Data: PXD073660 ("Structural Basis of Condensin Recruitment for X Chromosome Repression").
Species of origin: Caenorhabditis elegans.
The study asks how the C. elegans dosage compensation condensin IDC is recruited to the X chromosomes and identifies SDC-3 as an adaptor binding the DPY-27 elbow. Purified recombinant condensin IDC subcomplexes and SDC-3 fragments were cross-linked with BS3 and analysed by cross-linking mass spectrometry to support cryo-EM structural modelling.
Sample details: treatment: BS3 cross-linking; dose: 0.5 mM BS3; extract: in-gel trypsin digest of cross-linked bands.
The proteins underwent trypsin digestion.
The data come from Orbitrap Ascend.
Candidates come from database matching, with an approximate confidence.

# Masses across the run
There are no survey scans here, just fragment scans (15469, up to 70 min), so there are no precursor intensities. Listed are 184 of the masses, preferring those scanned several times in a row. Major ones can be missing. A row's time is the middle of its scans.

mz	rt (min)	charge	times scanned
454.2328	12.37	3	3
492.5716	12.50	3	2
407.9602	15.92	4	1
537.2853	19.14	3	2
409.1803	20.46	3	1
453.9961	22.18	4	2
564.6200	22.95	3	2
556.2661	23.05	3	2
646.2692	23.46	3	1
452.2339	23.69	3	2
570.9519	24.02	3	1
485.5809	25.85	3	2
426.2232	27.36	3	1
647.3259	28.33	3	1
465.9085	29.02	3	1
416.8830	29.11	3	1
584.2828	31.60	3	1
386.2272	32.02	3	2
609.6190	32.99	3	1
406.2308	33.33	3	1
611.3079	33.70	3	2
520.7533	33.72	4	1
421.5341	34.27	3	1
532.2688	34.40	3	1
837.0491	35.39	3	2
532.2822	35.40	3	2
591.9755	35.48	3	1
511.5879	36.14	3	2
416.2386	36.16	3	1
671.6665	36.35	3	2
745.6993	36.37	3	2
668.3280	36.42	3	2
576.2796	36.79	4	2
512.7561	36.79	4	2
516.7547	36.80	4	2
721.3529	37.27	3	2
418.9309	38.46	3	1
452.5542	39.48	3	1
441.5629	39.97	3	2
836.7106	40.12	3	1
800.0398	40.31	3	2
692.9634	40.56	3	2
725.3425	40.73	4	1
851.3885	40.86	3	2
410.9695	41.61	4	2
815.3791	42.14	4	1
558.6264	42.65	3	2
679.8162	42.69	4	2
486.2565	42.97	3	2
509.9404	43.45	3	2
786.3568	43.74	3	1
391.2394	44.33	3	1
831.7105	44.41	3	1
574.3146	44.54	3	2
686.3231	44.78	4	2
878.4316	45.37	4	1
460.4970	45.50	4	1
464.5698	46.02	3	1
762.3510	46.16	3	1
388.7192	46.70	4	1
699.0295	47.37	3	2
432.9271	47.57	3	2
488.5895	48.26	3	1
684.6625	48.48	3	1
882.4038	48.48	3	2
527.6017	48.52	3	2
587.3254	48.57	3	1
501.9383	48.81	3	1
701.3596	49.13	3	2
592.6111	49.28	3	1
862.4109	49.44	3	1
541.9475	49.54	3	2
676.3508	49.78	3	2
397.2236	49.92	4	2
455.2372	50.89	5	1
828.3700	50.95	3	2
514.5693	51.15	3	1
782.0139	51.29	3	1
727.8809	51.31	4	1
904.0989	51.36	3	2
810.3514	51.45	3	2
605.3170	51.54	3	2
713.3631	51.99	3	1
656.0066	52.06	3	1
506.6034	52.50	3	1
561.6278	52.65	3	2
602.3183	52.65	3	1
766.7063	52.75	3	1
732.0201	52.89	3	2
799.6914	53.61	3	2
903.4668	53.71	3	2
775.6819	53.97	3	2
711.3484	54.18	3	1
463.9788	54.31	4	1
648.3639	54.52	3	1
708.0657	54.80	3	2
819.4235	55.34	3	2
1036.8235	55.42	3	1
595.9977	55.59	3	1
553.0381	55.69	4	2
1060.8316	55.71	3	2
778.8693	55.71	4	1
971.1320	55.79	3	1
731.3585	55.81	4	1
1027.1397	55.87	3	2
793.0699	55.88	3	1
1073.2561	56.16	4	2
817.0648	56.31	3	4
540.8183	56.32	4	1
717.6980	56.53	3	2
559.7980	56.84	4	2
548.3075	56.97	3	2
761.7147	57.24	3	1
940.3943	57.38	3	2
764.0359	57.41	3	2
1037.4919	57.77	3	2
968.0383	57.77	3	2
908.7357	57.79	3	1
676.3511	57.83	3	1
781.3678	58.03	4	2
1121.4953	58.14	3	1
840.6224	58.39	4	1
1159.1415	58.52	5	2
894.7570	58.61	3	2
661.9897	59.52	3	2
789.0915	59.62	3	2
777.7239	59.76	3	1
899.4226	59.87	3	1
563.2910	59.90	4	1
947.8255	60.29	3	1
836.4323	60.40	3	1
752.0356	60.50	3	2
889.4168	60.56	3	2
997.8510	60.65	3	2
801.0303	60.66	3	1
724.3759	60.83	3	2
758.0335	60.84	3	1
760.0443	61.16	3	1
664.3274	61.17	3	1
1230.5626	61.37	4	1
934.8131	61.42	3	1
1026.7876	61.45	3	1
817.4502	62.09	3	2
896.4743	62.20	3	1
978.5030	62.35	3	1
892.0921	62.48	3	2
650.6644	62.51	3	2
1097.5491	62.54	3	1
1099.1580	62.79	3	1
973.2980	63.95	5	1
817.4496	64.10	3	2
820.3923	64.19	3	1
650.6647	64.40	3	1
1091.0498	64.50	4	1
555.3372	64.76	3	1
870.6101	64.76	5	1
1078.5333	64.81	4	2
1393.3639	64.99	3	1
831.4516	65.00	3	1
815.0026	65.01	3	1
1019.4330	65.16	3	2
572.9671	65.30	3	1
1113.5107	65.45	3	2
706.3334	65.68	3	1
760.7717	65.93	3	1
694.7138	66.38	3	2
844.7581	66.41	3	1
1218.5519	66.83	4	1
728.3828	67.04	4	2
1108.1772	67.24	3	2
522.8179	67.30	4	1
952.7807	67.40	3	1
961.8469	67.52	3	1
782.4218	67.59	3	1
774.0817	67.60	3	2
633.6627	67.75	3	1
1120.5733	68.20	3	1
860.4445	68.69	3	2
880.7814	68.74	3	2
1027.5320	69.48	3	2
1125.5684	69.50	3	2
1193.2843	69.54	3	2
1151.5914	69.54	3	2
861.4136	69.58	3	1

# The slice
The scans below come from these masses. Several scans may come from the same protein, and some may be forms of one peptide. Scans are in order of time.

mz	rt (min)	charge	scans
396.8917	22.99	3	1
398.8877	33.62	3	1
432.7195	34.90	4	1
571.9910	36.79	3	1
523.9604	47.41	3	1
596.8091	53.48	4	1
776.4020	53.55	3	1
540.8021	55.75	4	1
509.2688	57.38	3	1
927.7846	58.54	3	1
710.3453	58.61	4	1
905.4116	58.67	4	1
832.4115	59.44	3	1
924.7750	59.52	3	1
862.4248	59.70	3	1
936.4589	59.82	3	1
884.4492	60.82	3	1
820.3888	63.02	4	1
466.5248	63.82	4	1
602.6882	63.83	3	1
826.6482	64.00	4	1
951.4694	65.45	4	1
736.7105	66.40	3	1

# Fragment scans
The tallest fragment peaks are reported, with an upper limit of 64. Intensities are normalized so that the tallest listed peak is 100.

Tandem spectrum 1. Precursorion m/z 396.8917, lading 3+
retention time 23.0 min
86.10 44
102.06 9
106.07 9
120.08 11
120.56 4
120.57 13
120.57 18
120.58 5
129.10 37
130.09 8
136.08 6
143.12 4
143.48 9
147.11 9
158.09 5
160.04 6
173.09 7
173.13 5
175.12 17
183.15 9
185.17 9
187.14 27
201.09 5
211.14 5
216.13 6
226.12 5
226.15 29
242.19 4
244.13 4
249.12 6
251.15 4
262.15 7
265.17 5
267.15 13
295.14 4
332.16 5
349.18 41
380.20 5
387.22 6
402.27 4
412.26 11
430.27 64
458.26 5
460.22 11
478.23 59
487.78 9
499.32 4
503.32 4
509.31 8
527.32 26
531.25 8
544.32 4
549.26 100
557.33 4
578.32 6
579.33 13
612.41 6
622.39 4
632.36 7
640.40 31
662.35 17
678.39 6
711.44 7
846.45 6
Ranked matches:
  KSTLPLAESSR, probability 99%
From: Condensin complex subunit dpy-26 (dpy-26, G5EGE9)
Assignments: 86.10 Imm-L/I, 102.06 Imm-E, 158.09 y1-NH3, 173.09 internal AE-CO, 175.12 y1, 183.15 internal LP-CO, 201.09 internal AE, 211.14 internal LP, 216.13 b2, 262.15 y2, 332.16 y3-NH3, 349.18 y3, 380.20 y7^2+, 402.27 a4, 412.26 b4-H2O, 430.27 b4, 460.22 y4-H2O, 478.23 y4, 499.32 a5, 509.31 b5-H2O, 527.32 b5, 531.25 y5-H2O, 549.26 y5, 612.41 a6, 622.39 b6-H2O, 640.40 b6, 662.35 y6, 711.44 b7

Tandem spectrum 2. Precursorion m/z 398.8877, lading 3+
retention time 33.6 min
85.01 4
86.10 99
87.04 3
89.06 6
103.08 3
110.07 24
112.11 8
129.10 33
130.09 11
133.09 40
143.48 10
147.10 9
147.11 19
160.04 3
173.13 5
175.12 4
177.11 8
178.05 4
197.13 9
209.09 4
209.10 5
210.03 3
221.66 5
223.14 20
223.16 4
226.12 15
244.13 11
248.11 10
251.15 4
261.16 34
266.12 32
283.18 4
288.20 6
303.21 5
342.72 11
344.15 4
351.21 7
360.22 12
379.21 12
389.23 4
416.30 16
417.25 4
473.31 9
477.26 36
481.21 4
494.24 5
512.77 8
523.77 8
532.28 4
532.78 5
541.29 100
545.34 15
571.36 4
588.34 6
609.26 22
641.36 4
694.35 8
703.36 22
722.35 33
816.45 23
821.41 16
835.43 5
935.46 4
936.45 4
Ranked matches:
  IGAHIDDIVNK, probability 99%
From: Condensin complex subunit dpy-26 (dpy-26, G5EGE9)
Assignments: 86.10 Imm-L/I, 110.07 Imm-H, 129.10 y1-H2O, 130.09 y1-NH3, 147.11 y1, 209.10 internal AH, 223.16 internal HI-CO, 244.13 y2-NH3, 251.15 internal HI, 261.16 y2, 266.12 internal GAH, 344.15 internal IDD, 351.21 a4, 360.22 y3, 379.21 b4, 473.31 y4, 477.26 y8^2+, 481.21 internal HIDD, 512.77 y9^2+, 532.28 y10-H2O^2+, 532.78 y10-NH3^2+, 541.29 y10^2+, 588.34 y5, 694.35 a7, 703.36 y6, 722.35 b7, 816.45 y7, 835.43 b8

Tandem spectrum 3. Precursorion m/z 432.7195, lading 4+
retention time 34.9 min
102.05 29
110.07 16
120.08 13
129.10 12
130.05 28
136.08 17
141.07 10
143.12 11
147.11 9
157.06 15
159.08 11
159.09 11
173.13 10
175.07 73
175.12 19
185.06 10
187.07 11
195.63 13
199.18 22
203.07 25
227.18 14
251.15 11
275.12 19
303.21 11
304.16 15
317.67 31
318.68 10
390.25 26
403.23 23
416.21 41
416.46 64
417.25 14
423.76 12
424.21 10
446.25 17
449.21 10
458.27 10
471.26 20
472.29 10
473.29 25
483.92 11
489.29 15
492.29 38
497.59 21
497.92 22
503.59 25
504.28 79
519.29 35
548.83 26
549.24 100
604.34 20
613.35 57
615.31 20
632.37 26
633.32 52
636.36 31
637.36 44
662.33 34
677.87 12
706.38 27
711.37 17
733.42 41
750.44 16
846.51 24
Ranked matches:
  DSNGEEIHLTLESRK, probability 99%
From: Condensin complex subunit dpy-26 (dpy-26, G5EGE9)
Assignments: 102.05 Imm-E, 110.07 Imm-H, 129.10 y1-H2O, 147.11 y1, 175.07 a2, 185.06 b2-H2O, 195.63 y3^2+, 203.07 b2, 303.21 y2, 390.25 y3, 423.76 y7^2+, 471.26 y12^3+, 492.29 y8^2+, 519.29 y4, 548.83 y9^2+, 604.34 y10-H2O^2+, 613.35 y10^2+, 632.37 y5, 677.87 y11^2+, 706.38 y12^2+, 733.42 y6, 846.51 y7

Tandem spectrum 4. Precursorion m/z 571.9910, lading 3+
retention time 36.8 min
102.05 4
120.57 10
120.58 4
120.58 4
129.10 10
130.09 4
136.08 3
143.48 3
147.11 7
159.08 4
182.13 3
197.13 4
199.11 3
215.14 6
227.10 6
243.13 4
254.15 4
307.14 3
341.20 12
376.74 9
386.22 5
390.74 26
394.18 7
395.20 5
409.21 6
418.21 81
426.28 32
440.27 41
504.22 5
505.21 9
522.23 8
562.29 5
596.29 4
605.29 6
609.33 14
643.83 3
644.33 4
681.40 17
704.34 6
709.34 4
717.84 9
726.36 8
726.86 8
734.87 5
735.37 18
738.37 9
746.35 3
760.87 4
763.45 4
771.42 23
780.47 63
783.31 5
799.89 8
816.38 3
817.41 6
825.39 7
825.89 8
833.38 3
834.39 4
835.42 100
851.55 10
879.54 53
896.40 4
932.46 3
Ranked matches:
  KIRPADVVPETIM[Oxidation]TK, probability 99%
From: Condensin complex subunit dpy-26 (dpy-26, G5EGE9)
Assignments: 102.05 Imm-E, 129.10 y1-H2O, 130.09 y1-NH3, 147.11 y1, 197.13 internal VP, 199.11 internal PE-CO, 215.14 internal TI, 227.10 internal PE, 341.20 b6^2+, 386.22 y7-CH4SO^2+, 390.74 b7^2+, 395.20 y3, 409.21 y7-H2O^2+, 418.21 y7^2+, 440.27 b8^2+, 609.33 y5, 681.40 b6, 738.37 y6, 763.45 b7-NH3, 771.42 y7-CH4SO, 780.47 b7, 817.41 y7-H2O, 835.42 y7, 851.55 a8, 879.54 b8

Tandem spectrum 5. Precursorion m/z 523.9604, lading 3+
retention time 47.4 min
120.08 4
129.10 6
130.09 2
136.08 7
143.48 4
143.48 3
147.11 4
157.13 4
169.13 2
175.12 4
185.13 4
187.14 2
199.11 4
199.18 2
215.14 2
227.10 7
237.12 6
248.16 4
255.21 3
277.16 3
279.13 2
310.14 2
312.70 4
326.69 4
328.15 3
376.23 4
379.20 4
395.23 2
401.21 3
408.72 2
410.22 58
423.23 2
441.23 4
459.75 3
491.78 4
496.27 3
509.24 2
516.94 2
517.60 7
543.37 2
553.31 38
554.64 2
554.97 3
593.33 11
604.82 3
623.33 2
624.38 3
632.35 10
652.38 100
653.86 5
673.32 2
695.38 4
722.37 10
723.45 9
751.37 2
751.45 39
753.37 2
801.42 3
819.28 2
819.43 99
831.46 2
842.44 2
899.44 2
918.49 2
Ranked matches:
  IRPADVVPETIMTK, probability 99%
From: Condensin complex subunit dpy-26 (dpy-26, G5EGE9)
Assignments: 129.10 y1-H2O, 130.09 y1-NH3, 147.11 y1, 175.12 b3-H2O^2+, 187.14 internal TI-CO, 199.11 internal PE-CO, 215.14 internal TI, 227.10 internal PE, 248.16 y2, 277.16 b5^2+, 310.14 internal PET-H2O, 326.69 b6^2+, 328.15 internal PET, 376.23 b7^2+, 379.20 y3, 401.21 y7-H2O^2+, 410.22 y7^2+, 441.23 internal PETI, 459.75 y8^2+, 553.31 b5, 593.33 y5, 624.38 a6, 652.38 b6, 673.32 internal PETIMT, 722.37 y6, 723.45 a7, 751.45 b7, 801.42 y7-H2O, 819.43 y7

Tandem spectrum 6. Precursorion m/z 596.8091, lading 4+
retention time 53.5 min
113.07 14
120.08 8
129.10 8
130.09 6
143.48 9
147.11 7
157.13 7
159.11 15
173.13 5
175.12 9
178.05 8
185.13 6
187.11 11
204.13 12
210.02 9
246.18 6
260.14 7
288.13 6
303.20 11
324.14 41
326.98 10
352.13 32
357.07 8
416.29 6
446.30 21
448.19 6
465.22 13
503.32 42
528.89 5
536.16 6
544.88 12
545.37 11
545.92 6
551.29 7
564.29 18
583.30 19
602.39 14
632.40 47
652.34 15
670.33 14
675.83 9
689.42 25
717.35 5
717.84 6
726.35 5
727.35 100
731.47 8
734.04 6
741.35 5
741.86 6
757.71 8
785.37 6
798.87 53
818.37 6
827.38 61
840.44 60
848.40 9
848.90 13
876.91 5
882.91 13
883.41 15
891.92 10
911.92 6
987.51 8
Ranked matches:
  IADK[Carbamidomethyl]NADDRFFTSDVSVSLVK, probability 35%
  IAD[Carbamidomethyl]KNADDRFFTSDVSVSLVK, probability 15%
  IADKNAD[Carbamidomethyl]DRFFTSDVSVSLVK, probability 10%
  [Carbamidomethyl]-IADKNADDRFFTSDVSVSLVK, probability 5%
From: Condensin complex subunit dpy-26 (dpy-26, G5EGE9), if the peptide is right
Assignments, taking the likeliest candidate: 120.08 Imm-F, 129.10 y1-H2O, 130.09 y1-NH3, 147.11 y1, 157.13 a2, 185.13 b2, 246.18 y2, 446.30 y4, 545.37 y5, 632.40 y6, 652.34 b6-H2O, 675.83 b11^2+, 717.35 b12-H2O^2+, 717.84 b12-H2O^2+ isotope, 726.35 b12^2+, 731.47 y7, 734.04 y19^3+, 757.71 y20^3+, 785.37 b7, 818.37 b14-H2O^2+, 827.38 b14^2+, 876.91 b15^2+, 911.92 b16-NH3^2+

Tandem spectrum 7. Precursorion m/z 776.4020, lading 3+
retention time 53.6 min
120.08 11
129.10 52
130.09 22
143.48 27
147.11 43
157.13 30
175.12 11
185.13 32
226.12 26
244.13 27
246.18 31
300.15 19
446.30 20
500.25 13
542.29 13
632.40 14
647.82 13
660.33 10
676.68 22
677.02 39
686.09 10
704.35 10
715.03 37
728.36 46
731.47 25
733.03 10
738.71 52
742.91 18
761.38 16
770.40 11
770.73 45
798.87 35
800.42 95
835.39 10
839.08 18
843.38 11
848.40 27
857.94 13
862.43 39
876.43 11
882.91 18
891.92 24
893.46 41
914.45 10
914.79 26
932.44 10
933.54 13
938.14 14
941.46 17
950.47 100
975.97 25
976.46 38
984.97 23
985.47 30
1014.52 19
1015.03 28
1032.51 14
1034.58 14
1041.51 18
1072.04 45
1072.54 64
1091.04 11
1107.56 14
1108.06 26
Ranked matches:
  IADKNADDRFFTSDVSVSLVK, probability 99%
From: Condensin complex subunit dpy-26 (dpy-26, G5EGE9)
Assignments: 120.08 Imm-F, 129.10 y1-H2O, 130.09 y1-NH3, 147.11 y1, 157.13 a2, 185.13 b2, 244.13 internal DK, 246.18 y2, 300.15 b3, 446.30 y4, 500.25 b9^2+, 542.29 b5, 632.40 y6, 676.68 y18^3+, 677.02 y18^3+ isotope, 715.03 y19^3+, 728.36 b7, 731.47 y7, 738.71 y20^3+, 742.91 y13^2+, 770.40 precursor-H2O^3+, 770.73 precursor-NH3^3+, 798.87 b14^2+, 800.42 y14^2+, 843.38 b8, 848.40 b15^2+, 857.94 y15^2+, 882.91 b16-H2O^2+, 891.92 b16^2+, 893.46 y16^2+, 932.44 b17-H2O^2+, 941.46 b17^2+, 950.47 y17^2+, 975.97 b18-H2O^2+, 976.46 b18-NH3^2+, 984.97 b18^2+, 985.47 b18^2+ isotope, 1014.52 y18^2+, 1015.03 y18^2+ isotope, 1032.51 b19-H2O^2+, 1034.58 y10, 1041.51 b19^2+, 1072.04 y19^2+, 1072.54 y19^2+ isotope, 1091.04 b20^2+, 1107.56 y20^2+, 1108.06 y20^2+ isotope

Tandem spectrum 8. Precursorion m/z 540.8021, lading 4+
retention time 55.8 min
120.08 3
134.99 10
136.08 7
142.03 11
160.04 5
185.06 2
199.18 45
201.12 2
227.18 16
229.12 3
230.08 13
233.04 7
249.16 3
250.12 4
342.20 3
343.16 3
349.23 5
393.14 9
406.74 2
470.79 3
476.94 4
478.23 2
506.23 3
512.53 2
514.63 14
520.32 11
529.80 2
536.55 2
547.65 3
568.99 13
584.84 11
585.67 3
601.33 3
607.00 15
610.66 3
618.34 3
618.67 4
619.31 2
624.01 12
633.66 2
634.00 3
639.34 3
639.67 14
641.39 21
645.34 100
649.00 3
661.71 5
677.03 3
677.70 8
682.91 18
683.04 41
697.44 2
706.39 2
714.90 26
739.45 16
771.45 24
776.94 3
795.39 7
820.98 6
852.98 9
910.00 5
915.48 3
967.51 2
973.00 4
Ranked matches:
  ILDNYLM[Oxidation]LEVKDRPVIGR, probability 99%
From: Condensin complex subunit dpy-26 (dpy-26, G5EGE9)
Assignments: 136.08 Imm-Y, 199.18 a2, 201.12 internal LD-CO, 227.18 b2, 229.12 internal LD, 230.08 internal DN, 342.20 b3, 343.16 internal LDN, 349.23 y6^2+, 393.14 internal DNY, 406.74 y7^2+, 470.79 y8^2+, 476.94 y12^3+, 506.23 internal LDNY, 512.53 y17^4+, 514.63 y13^3+, 520.32 y9^2+, 536.55 precursor-NH3^4+, 568.99 y14^3+, 584.84 y10^2+, 607.00 y15^3+, 619.31 b5, 641.39 y11^2+, 645.34 y16^3+, 682.91 y12-CH4SO^2+, 683.04 y17^3+, 697.44 y6, 706.39 y12-NH3^2+, 714.90 y12^2+, 739.45 y13-CH4SO^2+, 771.45 y13^2+, 820.98 y14-CH4SO^2+, 852.98 y14^2+, 910.00 y15^2+, 967.51 y16^2+

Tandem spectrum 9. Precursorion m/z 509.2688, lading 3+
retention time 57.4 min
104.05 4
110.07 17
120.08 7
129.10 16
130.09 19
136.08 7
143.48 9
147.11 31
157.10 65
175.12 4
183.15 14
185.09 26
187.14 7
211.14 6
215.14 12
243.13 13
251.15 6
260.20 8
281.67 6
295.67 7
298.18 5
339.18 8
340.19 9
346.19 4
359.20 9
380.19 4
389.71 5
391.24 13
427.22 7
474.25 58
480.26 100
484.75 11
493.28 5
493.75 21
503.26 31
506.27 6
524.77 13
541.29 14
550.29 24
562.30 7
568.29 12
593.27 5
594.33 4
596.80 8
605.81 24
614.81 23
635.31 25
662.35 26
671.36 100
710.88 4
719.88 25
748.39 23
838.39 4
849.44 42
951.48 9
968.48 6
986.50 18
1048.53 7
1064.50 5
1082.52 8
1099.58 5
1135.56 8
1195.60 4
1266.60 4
Ranked matches:
  SPLEIHTIEDMIK, probability 99%
From: Condensin complex subunit dpy-26 (dpy-26, G5EGE9)
Assignments: 104.05 Imm-M, 110.07 Imm-H, 129.10 y1-H2O, 130.09 y1-NH3, 147.11 y1, 157.10 a2, 183.15 internal PL-CO, 185.09 b2, 187.14 internal TI-CO, 211.14 internal PL, 215.14 internal TI, 243.13 internal LE, 251.15 internal IH, 260.20 y2, 298.18 b3, 339.18 b6^2+, 340.19 internal PLE, 380.19 internal EIH, 389.71 b7^2+, 391.24 y3, 427.22 b4, 480.26 y12^3+, 484.75 y8-H2O^2+, 493.28 internal LEIH, 493.75 y8^2+, 503.26 precursor-H2O^3+, 506.27 y4, 541.29 y9-H2O^2+, 550.29 y9^2+, 568.29 b10^2+, 605.81 y10-H2O^2+, 614.81 y10^2+, 635.31 y5, 662.35 y11-H2O^2+, 671.36 y11^2+, 710.88 y12-H2O^2+, 719.88 y12^2+, 748.39 y6, 849.44 y7, 968.48 y8-H2O, 986.50 y8, 1099.58 y9, 1135.56 b10, 1266.60 b11

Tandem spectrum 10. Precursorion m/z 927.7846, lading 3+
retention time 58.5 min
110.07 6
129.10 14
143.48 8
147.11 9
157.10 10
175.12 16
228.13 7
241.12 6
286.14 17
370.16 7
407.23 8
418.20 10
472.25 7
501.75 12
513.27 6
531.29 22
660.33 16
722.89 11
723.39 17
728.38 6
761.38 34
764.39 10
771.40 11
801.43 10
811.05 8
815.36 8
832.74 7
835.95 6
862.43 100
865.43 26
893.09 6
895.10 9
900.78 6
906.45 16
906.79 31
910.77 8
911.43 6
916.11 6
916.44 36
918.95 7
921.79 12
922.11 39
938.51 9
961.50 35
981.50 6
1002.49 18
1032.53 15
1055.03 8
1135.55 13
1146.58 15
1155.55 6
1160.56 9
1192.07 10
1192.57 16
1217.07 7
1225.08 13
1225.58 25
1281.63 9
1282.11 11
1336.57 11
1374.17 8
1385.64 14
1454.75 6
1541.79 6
Ranked matches:
  VGELNC[Carbamidomethyl]FEYKSPLEIHTIEDM[Oxidation]IK, probability 99%
From: Condensin complex subunit dpy-26 (dpy-26, G5EGE9)
Assignments: 110.07 Imm-H, 129.10 a2, 147.11 y1, 157.10 b2, 286.14 b3, 407.23 y3, 501.75 y8^2+, 513.27 b5, 764.39 y6, 771.40 y13^2+, 801.43 y7-CH4SO, 832.74 y20^3+, 865.43 y7, 906.45 precursor-CH4SO^3+, 906.79 precursor-CH4SO^3+ isotope, 921.79 precursor-H2O^3+, 922.11 precursor-NH3^3+, 981.50 y16^2+, 1002.49 y8, 1055.03 y17^2+, 1192.07 y19^2+, 1192.57 y19^2+ isotope, 1454.75 y12, 1541.79 y13

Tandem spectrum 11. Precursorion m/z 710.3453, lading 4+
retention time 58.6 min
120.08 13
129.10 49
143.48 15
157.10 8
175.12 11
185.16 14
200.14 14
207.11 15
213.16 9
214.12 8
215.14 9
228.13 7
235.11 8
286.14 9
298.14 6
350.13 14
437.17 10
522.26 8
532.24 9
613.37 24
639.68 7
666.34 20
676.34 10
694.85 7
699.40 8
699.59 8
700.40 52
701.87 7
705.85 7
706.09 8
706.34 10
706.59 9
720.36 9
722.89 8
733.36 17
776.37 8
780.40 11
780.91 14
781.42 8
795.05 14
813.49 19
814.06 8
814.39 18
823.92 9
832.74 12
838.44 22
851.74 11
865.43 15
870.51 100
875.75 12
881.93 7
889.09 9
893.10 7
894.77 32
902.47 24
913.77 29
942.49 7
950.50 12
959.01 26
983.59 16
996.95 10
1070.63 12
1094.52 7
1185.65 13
Ranked matches:
  VGELNC[Carbamidomethyl]FEYK[Carbamidomethyl]SPLEIHTIEDM[Oxidation]IK, probability 15%
  VGELNC[Carbamidomethyl]FEYKSPLEIH[Carbamidomethyl]TIEDM[Oxidation]IK, probability 10%
From: Condensin complex subunit dpy-26 (dpy-26, G5EGE9), if the peptide is right
Assignments, taking the likeliest candidate: 120.08 Imm-F, 129.10 a2, 157.10 b2, 286.14 b3, 522.26 y4, 705.85 precursor-H2O^4+, 706.09 precursor-NH3^4+, 706.34 precursor-NH3^4+ isotope, 706.59 precursor-NH3^4+ 2nd isotope, 814.06 y19^3+, 814.39 y19^3+ isotope, 851.74 y20^3+, 865.43 y7, 894.77 y21^3+, 913.77 y22^3+

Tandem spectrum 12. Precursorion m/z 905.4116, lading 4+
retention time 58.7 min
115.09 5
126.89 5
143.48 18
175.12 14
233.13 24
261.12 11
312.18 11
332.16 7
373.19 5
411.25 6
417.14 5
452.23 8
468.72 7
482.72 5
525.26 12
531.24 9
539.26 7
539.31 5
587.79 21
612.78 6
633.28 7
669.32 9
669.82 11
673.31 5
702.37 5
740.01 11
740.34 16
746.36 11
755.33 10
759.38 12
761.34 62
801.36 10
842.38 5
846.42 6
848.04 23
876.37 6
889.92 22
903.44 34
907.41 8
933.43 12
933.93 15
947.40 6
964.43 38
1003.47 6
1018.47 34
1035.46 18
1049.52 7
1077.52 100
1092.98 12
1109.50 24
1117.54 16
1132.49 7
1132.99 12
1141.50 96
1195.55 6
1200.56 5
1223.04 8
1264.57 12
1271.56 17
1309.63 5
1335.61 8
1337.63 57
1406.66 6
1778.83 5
Ranked matches:
  KMAVVDGMNGMLDFLNNMDDALTTTELDADNDK picked at isotope +1, probability 35%
From: Condensin complex subunit dpy-26 (dpy-26, G5EGE9), if the peptide is right
Assignments: 673.31 b13-NH3^2+, 746.36 b14-H2O^2+, 761.34 y14^2+, 1003.47 b10, 1132.99 b21-H2O^2+, 1335.61 y12, 1406.66 y13

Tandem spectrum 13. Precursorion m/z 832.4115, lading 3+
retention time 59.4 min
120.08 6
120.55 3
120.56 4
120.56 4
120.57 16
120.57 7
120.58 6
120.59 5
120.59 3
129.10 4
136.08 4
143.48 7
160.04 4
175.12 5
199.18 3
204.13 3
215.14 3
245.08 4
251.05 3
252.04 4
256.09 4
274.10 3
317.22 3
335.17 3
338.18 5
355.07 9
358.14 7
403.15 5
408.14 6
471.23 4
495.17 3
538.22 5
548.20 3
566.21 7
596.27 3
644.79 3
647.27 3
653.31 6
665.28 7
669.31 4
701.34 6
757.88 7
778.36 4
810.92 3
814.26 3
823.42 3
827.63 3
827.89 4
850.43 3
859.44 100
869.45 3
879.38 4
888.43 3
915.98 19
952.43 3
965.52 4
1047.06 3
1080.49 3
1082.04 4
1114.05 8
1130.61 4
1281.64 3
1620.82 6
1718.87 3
Ranked matches:
  ASDEYVLPPLEANDLDEH[Carbamidomethyl]LIGK, probability 20%
  ASDEYVLPPLEANDLD[Carbamidomethyl]EHLIGK, probability 10%
  ASDEYVLPPLEANDLDE[Carbamidomethyl]HLIGK, probability 5%
  ASDEYVLPPLEAND[Carbamidomethyl]LDEHLIGK, probability 5%
From: Condensin complex subunit dpy-26 (dpy-26, G5EGE9), if the peptide is right
Assignments, taking the likeliest candidate: 129.10 y1-H2O, 136.08 Imm-Y, 204.13 y2, 245.08 internal DE, 256.09 b3-H2O, 274.10 b3, 317.22 y3, 403.15 b4, 408.14 internal DEY, 495.17 internal SDEY, 538.22 a5, 548.20 b5-H2O, 566.21 b5, 647.27 b6-H2O, 665.28 b6, 778.36 b7, 810.92 y14^2+, 859.44 y15^2+, 915.98 y16^2+, 965.52 y17^2+, 1047.06 y18^2+, 1281.64 y11, 1620.82 y14

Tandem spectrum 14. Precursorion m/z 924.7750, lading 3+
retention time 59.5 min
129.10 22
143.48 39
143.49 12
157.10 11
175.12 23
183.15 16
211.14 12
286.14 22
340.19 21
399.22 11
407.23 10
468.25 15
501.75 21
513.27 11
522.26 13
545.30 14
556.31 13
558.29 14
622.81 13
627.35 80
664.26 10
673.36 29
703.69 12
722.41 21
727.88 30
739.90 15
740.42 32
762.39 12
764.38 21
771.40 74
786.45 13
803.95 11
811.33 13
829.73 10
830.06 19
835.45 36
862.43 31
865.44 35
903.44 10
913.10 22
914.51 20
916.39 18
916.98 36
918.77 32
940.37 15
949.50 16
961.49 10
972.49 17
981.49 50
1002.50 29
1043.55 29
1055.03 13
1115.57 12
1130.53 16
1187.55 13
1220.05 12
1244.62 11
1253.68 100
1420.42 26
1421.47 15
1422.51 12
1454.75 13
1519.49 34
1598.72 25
Compared with scan 10, this peptide measures about 9.03 Da lighter. Shared peaks include scan 10's y6, y7, y8, y8^2+, y12, y13^2+, y16^2+ and y17^2+. Shifted by that mass, divided by the ion's charge: scan 10's y19^2+ to 1187.55, y20^3+ to 829.73.
Ranked matches:
  VGELNC[Trioxidation]FEYKSPLEIHTIEDM[Oxidation]IK, probability 90%
From: Condensin complex subunit dpy-26 (dpy-26, G5EGE9)
Assignments: 129.10 a2, 157.10 b2, 183.15 internal PL-CO, 211.14 internal PL, 286.14 b3, 340.19 internal PLE, 399.22 b4, 407.23 y3, 501.75 y8^2+, 513.27 b5, 522.26 y4, 558.29 y9^2+, 622.81 y10^2+, 664.26 b6, 727.88 y12^2+, 762.39 y13-H2O^2+, 764.38 y6, 771.40 y13^2+, 811.33 b7, 829.73 y20^3+, 830.06 y20^3+ isotope, 835.45 y14^2+, 865.44 y7, 903.44 precursor-CH4SO^3+, 916.98 y15^2+, 918.77 precursor-H2O^3+, 940.37 b8, 949.50 y16-CH4SO^2+, 972.49 y16-H2O^2+, 981.49 y16^2+, 1002.50 y8, 1055.03 y17^2+, 1115.57 y9, 1130.53 y18^2+, 1187.55 y19^2+, 1244.62 y10, 1454.75 y12

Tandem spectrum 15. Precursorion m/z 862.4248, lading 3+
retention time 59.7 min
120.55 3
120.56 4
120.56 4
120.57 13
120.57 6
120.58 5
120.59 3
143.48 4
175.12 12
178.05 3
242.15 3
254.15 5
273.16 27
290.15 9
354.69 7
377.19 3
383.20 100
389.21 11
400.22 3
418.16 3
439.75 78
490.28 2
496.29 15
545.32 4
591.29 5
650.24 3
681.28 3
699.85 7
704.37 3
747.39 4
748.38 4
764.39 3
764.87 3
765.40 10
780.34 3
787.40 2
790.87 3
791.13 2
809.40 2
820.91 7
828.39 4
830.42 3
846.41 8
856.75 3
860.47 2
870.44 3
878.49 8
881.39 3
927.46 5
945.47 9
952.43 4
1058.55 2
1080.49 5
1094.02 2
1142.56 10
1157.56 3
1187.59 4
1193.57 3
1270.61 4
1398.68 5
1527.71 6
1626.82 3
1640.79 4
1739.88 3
Ranked matches:
  ASIQEM[Oxidation]AVVLEGAQC[Trioxidation]IIGYRVDR, probability 90%
From: Condensin complex subunit dpy-26 (dpy-26, G5EGE9)
Assignments: 175.12 y1, 242.15 internal IQ, 254.15 b3-H2O, 273.16 y4^2+, 290.15 y2, 354.69 y5^2+, 377.19 internal GYR, 383.20 y6^2+, 389.21 y3, 400.22 b4, 439.75 y7^2+, 490.28 internal IGYR, 496.29 y8^2+, 545.32 y4, 699.85 y12^2+, 747.39 y6-H2O, 765.40 y6, 820.91 y14^2+, 828.39 b8-H2O, 846.41 b8, 856.75 precursor-NH3^3+, 860.47 y7-H2O, 870.44 y15^2+, 878.49 y7, 927.46 b9-H2O, 945.47 b9, 1058.55 b10, 1142.56 y9, 1157.56 y20^2+, 1187.59 b11, 1270.61 y10, 1398.68 y12, 1527.71 y13, 1640.79 y14, 1739.88 y15

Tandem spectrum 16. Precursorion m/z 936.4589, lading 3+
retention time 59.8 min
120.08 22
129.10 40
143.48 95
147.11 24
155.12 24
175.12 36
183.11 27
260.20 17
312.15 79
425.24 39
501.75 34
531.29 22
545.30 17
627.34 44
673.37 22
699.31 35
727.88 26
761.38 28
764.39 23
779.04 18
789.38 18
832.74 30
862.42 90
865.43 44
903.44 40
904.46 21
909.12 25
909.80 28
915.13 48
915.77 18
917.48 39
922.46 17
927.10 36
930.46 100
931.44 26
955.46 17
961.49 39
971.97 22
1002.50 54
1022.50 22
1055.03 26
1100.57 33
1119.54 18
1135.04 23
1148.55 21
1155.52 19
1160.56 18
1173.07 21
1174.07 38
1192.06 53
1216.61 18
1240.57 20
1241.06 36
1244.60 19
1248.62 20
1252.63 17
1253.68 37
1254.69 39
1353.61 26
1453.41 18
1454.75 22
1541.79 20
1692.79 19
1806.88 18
Compared with scan 10, this peptide measures about 26.02 Da heavier. The peaks in common include that scan's y7, y8, y8^2+, y12, y13, y17^2+, y19^2+ and y20^3+. Shifted by that mass: that scan's b3 to 312.15.
Ranked matches:
  [Delta:H(2)C(2)]-VGELNC[Carbamidomethyl]FEYKSPLEIHTIEDM[Oxidation]IK, probability 85%
From: Condensin complex subunit dpy-26 (dpy-26, G5EGE9)
Assignments: 120.08 Imm-F, 129.10 y1-H2O, 147.11 y1, 155.12 a2, 183.11 b2, 260.20 y2, 312.15 b3, 425.24 b4, 501.75 y8^2+, 699.31 b6, 727.88 y12^2+, 764.39 y6, 832.74 y20^3+, 865.43 y7, 903.44 b15^2+, 915.13 precursor-CH4SO^3+, 930.46 precursor-H2O^3+, 971.97 b16^2+, 1002.50 y8, 1022.50 b17^2+, 1055.03 y17^2+, 1135.04 y18^2+, 1192.06 y19^2+, 1216.61 y20-CH4SO^2+, 1248.62 y20^2+, 1353.61 b11, 1454.75 y12, 1541.79 y13, 1692.79 b14

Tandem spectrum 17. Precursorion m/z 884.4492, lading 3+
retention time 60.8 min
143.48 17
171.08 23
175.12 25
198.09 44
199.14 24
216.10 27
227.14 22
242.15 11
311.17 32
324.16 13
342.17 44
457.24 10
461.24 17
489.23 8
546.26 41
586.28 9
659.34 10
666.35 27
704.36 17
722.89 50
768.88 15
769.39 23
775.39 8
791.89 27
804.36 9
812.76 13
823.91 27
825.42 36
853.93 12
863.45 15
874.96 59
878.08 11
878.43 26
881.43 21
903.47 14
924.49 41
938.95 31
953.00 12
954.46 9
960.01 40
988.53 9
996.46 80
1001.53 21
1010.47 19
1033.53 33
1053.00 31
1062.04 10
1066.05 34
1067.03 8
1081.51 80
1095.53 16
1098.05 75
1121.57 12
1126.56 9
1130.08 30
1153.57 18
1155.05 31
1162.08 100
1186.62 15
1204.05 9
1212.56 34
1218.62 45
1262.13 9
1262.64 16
Ranked matches:
  [Carbamidomethyl]-ASIQEM[Oxidation]AVVLEGAQC[Carbamidomethyl]IIGYRVDR, probability 75%
From: Condensin complex subunit dpy-26 (dpy-26, G5EGE9), if the peptide is right
Assignments: 175.12 y1, 198.09 b2-H2O, 216.10 b2, 311.17 b3-H2O, 457.24 b4, 586.28 b5, 704.36 y12^2+, 768.88 y13^2+, 769.39 y13^2+ isotope, 804.36 b7, 812.76 y21^3+, 825.42 y14^2+, 874.96 y15^2+, 924.49 y16^2+, 960.01 y17^2+, 1001.53 y18-CH4SO^2+, 1033.53 y18^2+, 1066.05 y19-CH4SO^2+, 1098.05 y19^2+, 1130.08 y20-CH4SO^2+, 1153.57 y20-NH3^2+, 1162.08 y20^2+, 1186.62 y21-CH4SO^2+, 1218.62 y21^2+, 1262.13 y22^2+

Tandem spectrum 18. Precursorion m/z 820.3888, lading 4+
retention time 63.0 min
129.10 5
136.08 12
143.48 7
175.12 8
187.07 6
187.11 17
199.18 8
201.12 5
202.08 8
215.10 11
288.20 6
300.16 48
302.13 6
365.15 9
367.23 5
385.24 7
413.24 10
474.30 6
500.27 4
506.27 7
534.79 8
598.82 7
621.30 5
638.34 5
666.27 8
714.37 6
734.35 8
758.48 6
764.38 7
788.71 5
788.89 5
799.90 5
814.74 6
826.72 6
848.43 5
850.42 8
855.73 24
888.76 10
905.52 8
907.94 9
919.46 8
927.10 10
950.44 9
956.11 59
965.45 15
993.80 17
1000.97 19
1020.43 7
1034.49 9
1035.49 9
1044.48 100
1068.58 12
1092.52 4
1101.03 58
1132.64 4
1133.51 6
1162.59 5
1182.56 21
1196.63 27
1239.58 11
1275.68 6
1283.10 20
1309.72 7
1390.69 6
Ranked matches:
  ADLLSDVSNYISADDTAHDLKDANIDW[Dioxidation]LR, probability 90%
From: Condensin complex subunit dpy-26 (dpy-26, G5EGE9)
Assignments: 136.08 Imm-Y, 175.12 y1, 187.07 b2, 187.11 internal VS, 201.12 internal LS, 202.08 internal SN, 215.10 internal DV, 288.20 y2, 300.16 b3, 302.13 internal SDV, 365.15 internal SNY, 385.24 a4, 413.24 b4, 500.27 b5, 506.27 y3, 621.30 y4, 638.34 y10^2+, 714.37 b7, 734.35 y19^3+, 764.38 y12^2+, 788.71 y20^3+, 799.90 y13^2+, 826.72 y21^3+, 848.43 y6, 850.42 y14^2+, 855.73 y22^3+, 888.76 y23^3+, 907.94 y15^2+, 919.46 y7, 927.10 y24^3+, 956.11 y25^3+, 965.45 y16^2+, 993.80 y26^3+, 1000.97 y17^2+, 1034.49 y8, 1035.49 b28^3+, 1044.48 y18^2+, 1092.52 y19-NH3^2+, 1101.03 y19^2+, 1162.59 y9, 1182.56 y20^2+, 1239.58 y21^2+, 1275.68 y10, 1283.10 y22^2+, 1390.69 y11

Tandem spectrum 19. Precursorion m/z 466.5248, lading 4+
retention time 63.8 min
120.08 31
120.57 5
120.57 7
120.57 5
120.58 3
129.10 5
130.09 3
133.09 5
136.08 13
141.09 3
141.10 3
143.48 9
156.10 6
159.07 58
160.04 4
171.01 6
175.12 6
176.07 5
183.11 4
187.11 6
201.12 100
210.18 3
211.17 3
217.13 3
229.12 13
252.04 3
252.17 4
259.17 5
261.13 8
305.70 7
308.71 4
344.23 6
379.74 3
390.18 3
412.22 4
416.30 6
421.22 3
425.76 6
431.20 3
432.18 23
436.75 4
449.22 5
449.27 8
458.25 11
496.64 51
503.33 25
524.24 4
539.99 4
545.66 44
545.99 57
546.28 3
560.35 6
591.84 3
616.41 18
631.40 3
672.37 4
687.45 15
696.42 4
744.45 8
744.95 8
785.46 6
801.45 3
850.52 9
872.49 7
Ranked matches:
  DIFPEK[Carbamidomethyl]LIYALSIKR, probability 70%
From: Condensin complex subunit dpy-26 (dpy-26, G5EGE9), if the peptide is right
Assignments: 120.08 Imm-F, 136.08 Imm-Y, 175.12 y1, 201.12 a2, 229.12 b2, 252.17 y4^2+, 308.71 y5^2+, 344.23 y6^2+, 412.22 internal PEK[Carbamidomethyl], 416.30 y3, 425.76 y7^2+, 496.64 y12^3+, 503.33 y4, 545.66 y13^3+, 545.99 y13^3+ isotope, 616.41 y5, 631.40 y10^2+, 672.37 b11-NH3^2+, 687.45 y6, 744.45 y12^2+, 744.95 y12^2+ isotope, 801.45 internal PEK[Carbamidomethyl]LIY, 850.52 y7

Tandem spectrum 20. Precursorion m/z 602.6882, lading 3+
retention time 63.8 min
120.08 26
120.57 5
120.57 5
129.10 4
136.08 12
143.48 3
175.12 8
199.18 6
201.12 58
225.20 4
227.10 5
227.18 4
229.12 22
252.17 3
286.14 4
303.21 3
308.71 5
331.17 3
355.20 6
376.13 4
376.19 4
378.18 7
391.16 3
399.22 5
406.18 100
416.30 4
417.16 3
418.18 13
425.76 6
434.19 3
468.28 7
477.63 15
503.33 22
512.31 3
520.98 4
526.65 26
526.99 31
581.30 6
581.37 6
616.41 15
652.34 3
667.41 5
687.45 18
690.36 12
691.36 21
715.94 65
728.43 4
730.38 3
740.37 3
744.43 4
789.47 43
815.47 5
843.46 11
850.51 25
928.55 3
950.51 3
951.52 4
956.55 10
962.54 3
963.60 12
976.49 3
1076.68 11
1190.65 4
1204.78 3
Ranked matches:
  DIFPEKLIYALSIKR, probability 99%
From: Condensin complex subunit dpy-26 (dpy-26, G5EGE9)
Assignments: 120.08 Imm-F, 136.08 Imm-Y, 175.12 y1, 199.18 internal LI-CO, 201.12 a2, 227.10 internal PE, 227.18 internal LI, 229.12 b2, 252.17 y4^2+, 303.21 y2, 308.71 y5^2+, 355.20 internal PEK, 376.19 b3, 416.30 y3, 425.76 y7^2+, 468.28 internal PEKL, 477.63 y12^3+, 503.33 y4, 526.65 y13^3+, 526.99 y13^3+ isotope, 581.37 internal PEKLI, 616.41 y5, 667.41 y11^2+, 687.45 y6, 715.94 y12^2+, 730.38 b6, 744.43 internal PEKLIY, 789.47 y13^2+, 815.47 a7, 843.46 b7, 850.51 y7, 928.55 a8, 956.55 b8, 963.60 y8, 1076.68 y9, 1190.65 b10, 1204.78 y10

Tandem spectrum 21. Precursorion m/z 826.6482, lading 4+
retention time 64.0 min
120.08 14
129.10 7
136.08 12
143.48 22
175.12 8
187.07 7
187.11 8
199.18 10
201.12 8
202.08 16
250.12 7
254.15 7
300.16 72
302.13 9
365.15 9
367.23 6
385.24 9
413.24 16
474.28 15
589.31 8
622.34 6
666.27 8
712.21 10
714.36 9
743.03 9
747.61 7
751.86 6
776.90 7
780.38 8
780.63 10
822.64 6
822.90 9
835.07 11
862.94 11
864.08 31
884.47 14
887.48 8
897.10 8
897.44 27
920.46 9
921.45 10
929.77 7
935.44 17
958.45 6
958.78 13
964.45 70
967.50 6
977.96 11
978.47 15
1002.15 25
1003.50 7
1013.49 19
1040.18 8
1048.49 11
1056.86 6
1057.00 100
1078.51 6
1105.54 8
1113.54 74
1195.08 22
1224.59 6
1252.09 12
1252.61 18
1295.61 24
Ranked matches:
  ADLLSDVSNYISADDTAH[Carbamidomethyl]DLKDANIDWLR, probability 40%
  ADLLSDVSNYISADDTAHD[Carbamidomethyl]LKDANIDWLR, probability 20%
  ADLLSDVSNYISADDTAHDLK[Carbamidomethyl]DANIDWLR, probability 10%
From: Condensin complex subunit dpy-26 (dpy-26, G5EGE9), if the peptide is right
Assignments, taking the likeliest candidate: 136.08 Imm-Y, 175.12 y1, 187.07 b2, 187.11 internal VS, 201.12 internal LS, 202.08 internal SN, 300.16 b3, 302.13 internal SDV, 365.15 internal SNY, 385.24 a4, 413.24 b4, 474.28 y3, 589.31 y4, 622.34 y10^2+, 714.36 b7, 751.86 y26^4+, 776.90 y12^2+, 835.07 y21^3+, 862.94 y14^2+, 864.08 y22^3+, 887.48 y7, 897.10 y23^3+, 897.44 b9-H2O, 920.46 y15^2+, 935.44 y24^3+, 964.45 y25^3+, 977.96 y16^2+, 978.47 y16^2+ isotope, 1002.15 y26^3+, 1013.49 y17^2+, 1048.49 y18-NH3^2+, 1057.00 y18^2+, 1078.51 b10, 1113.54 y19^2+, 1195.08 y20^2+, 1252.09 y21^2+, 1295.61 y22^2+

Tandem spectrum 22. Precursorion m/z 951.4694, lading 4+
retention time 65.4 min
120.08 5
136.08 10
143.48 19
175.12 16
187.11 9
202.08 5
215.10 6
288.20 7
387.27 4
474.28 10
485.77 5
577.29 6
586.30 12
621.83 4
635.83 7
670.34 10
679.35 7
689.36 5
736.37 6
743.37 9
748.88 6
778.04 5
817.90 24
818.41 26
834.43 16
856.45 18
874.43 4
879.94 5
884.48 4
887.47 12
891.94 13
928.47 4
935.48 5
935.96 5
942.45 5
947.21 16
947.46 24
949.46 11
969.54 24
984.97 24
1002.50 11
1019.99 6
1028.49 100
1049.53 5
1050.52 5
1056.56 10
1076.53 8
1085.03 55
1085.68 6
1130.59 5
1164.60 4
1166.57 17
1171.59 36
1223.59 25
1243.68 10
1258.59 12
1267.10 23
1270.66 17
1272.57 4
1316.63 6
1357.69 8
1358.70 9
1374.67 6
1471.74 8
Ranked matches:
  ATDLRADLLSDVSNYISADDTAHDLKDANIDWLR, probability 99%
From: Condensin complex subunit dpy-26 (dpy-26, G5EGE9)
Assignments: 136.08 Imm-Y, 175.12 y1, 187.11 internal VS, 202.08 internal SN, 215.10 internal DV, 288.20 y2, 474.28 y3, 577.29 b11-H2O^2+, 586.30 b11^2+, 635.83 b12^2+, 670.34 b13-H2O^2+, 679.35 b13^2+, 736.37 b14^2+, 743.37 b7, 778.04 y20^3+, 817.90 b15^2+, 818.41 b15^2+ isotope, 834.43 y14^2+, 856.45 b8, 887.47 y7, 891.94 y15^2+, 947.21 precursor-NH3^4+, 947.46 precursor-NH3^4+ isotope, 949.46 y16^2+, 969.54 b9, 984.97 y17^2+, 1002.50 y8, 1028.49 y18^2+, 1056.56 b10, 1076.53 y19-NH3^2+, 1085.03 y19^2+, 1130.59 y9, 1166.57 y20^2+, 1171.59 b11, 1223.59 y21^2+, 1243.68 y10, 1258.59 y22-NH3^2+, 1267.10 y22^2+, 1270.66 b12, 1316.63 y23^2+, 1357.69 b13, 1358.70 y11, 1471.74 b14

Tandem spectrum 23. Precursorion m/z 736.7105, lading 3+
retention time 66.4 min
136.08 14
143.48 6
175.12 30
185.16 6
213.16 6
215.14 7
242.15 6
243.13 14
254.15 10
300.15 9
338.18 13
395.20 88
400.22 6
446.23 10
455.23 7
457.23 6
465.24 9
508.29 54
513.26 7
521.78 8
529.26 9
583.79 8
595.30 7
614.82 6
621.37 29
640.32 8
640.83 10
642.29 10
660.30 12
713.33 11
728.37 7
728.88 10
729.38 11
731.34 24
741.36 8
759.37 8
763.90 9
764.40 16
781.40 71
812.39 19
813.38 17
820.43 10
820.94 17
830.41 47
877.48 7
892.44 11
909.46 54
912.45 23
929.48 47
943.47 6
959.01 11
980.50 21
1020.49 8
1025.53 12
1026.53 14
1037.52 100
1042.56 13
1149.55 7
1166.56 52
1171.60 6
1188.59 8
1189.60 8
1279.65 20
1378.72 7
Ranked matches:
  ASIQEMAVVLEGAQC[Carbamidomethyl]IIGYR, probability 99%
From: Condensin complex subunit dpy-26 (dpy-26, G5EGE9)
Assignments: 136.08 Imm-Y, 175.12 y1, 185.16 internal VL-CO, 213.16 internal VL, 215.14 internal LE-CO, 242.15 internal IQ, 243.13 internal LE, 254.15 b3-H2O, 300.15 internal LEG, 338.18 y2, 395.20 y3, 400.22 b4, 455.23 y7^2+, 508.29 y4, 529.26 b5, 583.79 y10^2+, 621.37 y5, 642.29 b6-H2O, 660.30 b6, 713.33 b7-H2O, 731.34 b7, 781.40 y6, 812.39 b8-H2O, 813.38 b8-NH3, 830.41 b8, 892.44 y7-NH3, 909.46 y7, 912.45 b9-NH3, 929.48 b9, 980.50 y8, 1020.49 y9-NH3, 1025.53 y18^2+, 1037.52 y9, 1042.56 b10, 1166.56 y10, 1171.60 b11, 1279.65 y11, 1378.72 y12

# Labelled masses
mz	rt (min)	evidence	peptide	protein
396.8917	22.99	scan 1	KSTLPLAESSR	dpy-26
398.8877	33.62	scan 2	IGAHIDDIVNK	dpy-26
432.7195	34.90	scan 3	DSNGEEIHLTLESRK	dpy-26
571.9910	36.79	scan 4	KIRPADVVPETIM[Oxidation]TK	dpy-26
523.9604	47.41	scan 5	IRPADVVPETIMTK	dpy-26
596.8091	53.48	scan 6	IADK[Carbamidomethyl]NADDRFFTSDVSVSLVK (only a guess)	dpy-26, if the peptide is right
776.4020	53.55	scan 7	IADKNADDRFFTSDVSVSLVK	dpy-26
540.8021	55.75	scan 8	ILDNYLM[Oxidation]LEVKDRPVIGR	dpy-26
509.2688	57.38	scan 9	SPLEIHTIEDMIK	dpy-26
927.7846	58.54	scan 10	VGELNC[Carbamidomethyl]FEYKSPLEIHTIEDM[Oxidation]IK	dpy-26
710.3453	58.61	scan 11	VGELNC[Carbamidomethyl]FEYK[Carbamidomethyl]SPLEIHTIEDM[Oxidation]IK (only a guess)	dpy-26, if the peptide is right
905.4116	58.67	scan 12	KMAVVDGMNGMLDFLNNMDDALTTTELDADNDK picked at isotope +1 (only a guess)	dpy-26, if the peptide is right
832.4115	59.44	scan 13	ASDEYVLPPLEANDLDEH[Carbamidomethyl]LIGK (only a guess)	dpy-26, if the peptide is right
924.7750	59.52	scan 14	VGELNC[Trioxidation]FEYKSPLEIHTIEDM[Oxidation]IK	dpy-26
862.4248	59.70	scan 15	ASIQEM[Oxidation]AVVLEGAQC[Trioxidation]IIGYRVDR	dpy-26
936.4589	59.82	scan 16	[Delta:H(2)C(2)]-VGELNC[Carbamidomethyl]FEYKSPLEIHTIEDM[Oxidation]IK	dpy-26
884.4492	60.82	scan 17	[Carbamidomethyl]-ASIQEM[Oxidation]AVVLEGAQC[Carbamidomethyl]IIGYRVDR (uncertain)	dpy-26, if the peptide is right
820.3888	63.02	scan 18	ADLLSDVSNYISADDTAHDLKDANIDW[Dioxidation]LR	dpy-26
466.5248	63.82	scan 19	DIFPEK[Carbamidomethyl]LIYALSIKR (uncertain)	dpy-26, if the peptide is right
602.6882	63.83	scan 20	DIFPEKLIYALSIKR	dpy-26
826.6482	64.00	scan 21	ADLLSDVSNYISADDTAH[Carbamidomethyl]DLKDANIDWLR (only a guess)	dpy-26, if the peptide is right
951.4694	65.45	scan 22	ATDLRADLLSDVSNYISADDTAHDLKDANIDWLR	dpy-26
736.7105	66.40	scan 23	ASIQEMAVVLEGAQC[Carbamidomethyl]IIGYR	dpy-26

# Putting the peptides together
- Scans 1, 2, 3, 4, 5, 7, 8, 9, 10, 14, 15, 16, 18, 20, 22 and 23: 14 peptides of Condensin complex subunit dpy-26 (dpy-26, G5EGE9). These scans cover residues 39-64, 67-89, 92-114, 134-148, 215-263, 305-325, 341-358 and 368-378 of its 1263 residues. Scans 6, 11, 12, 13, 17, 19 and 21 may belong here too.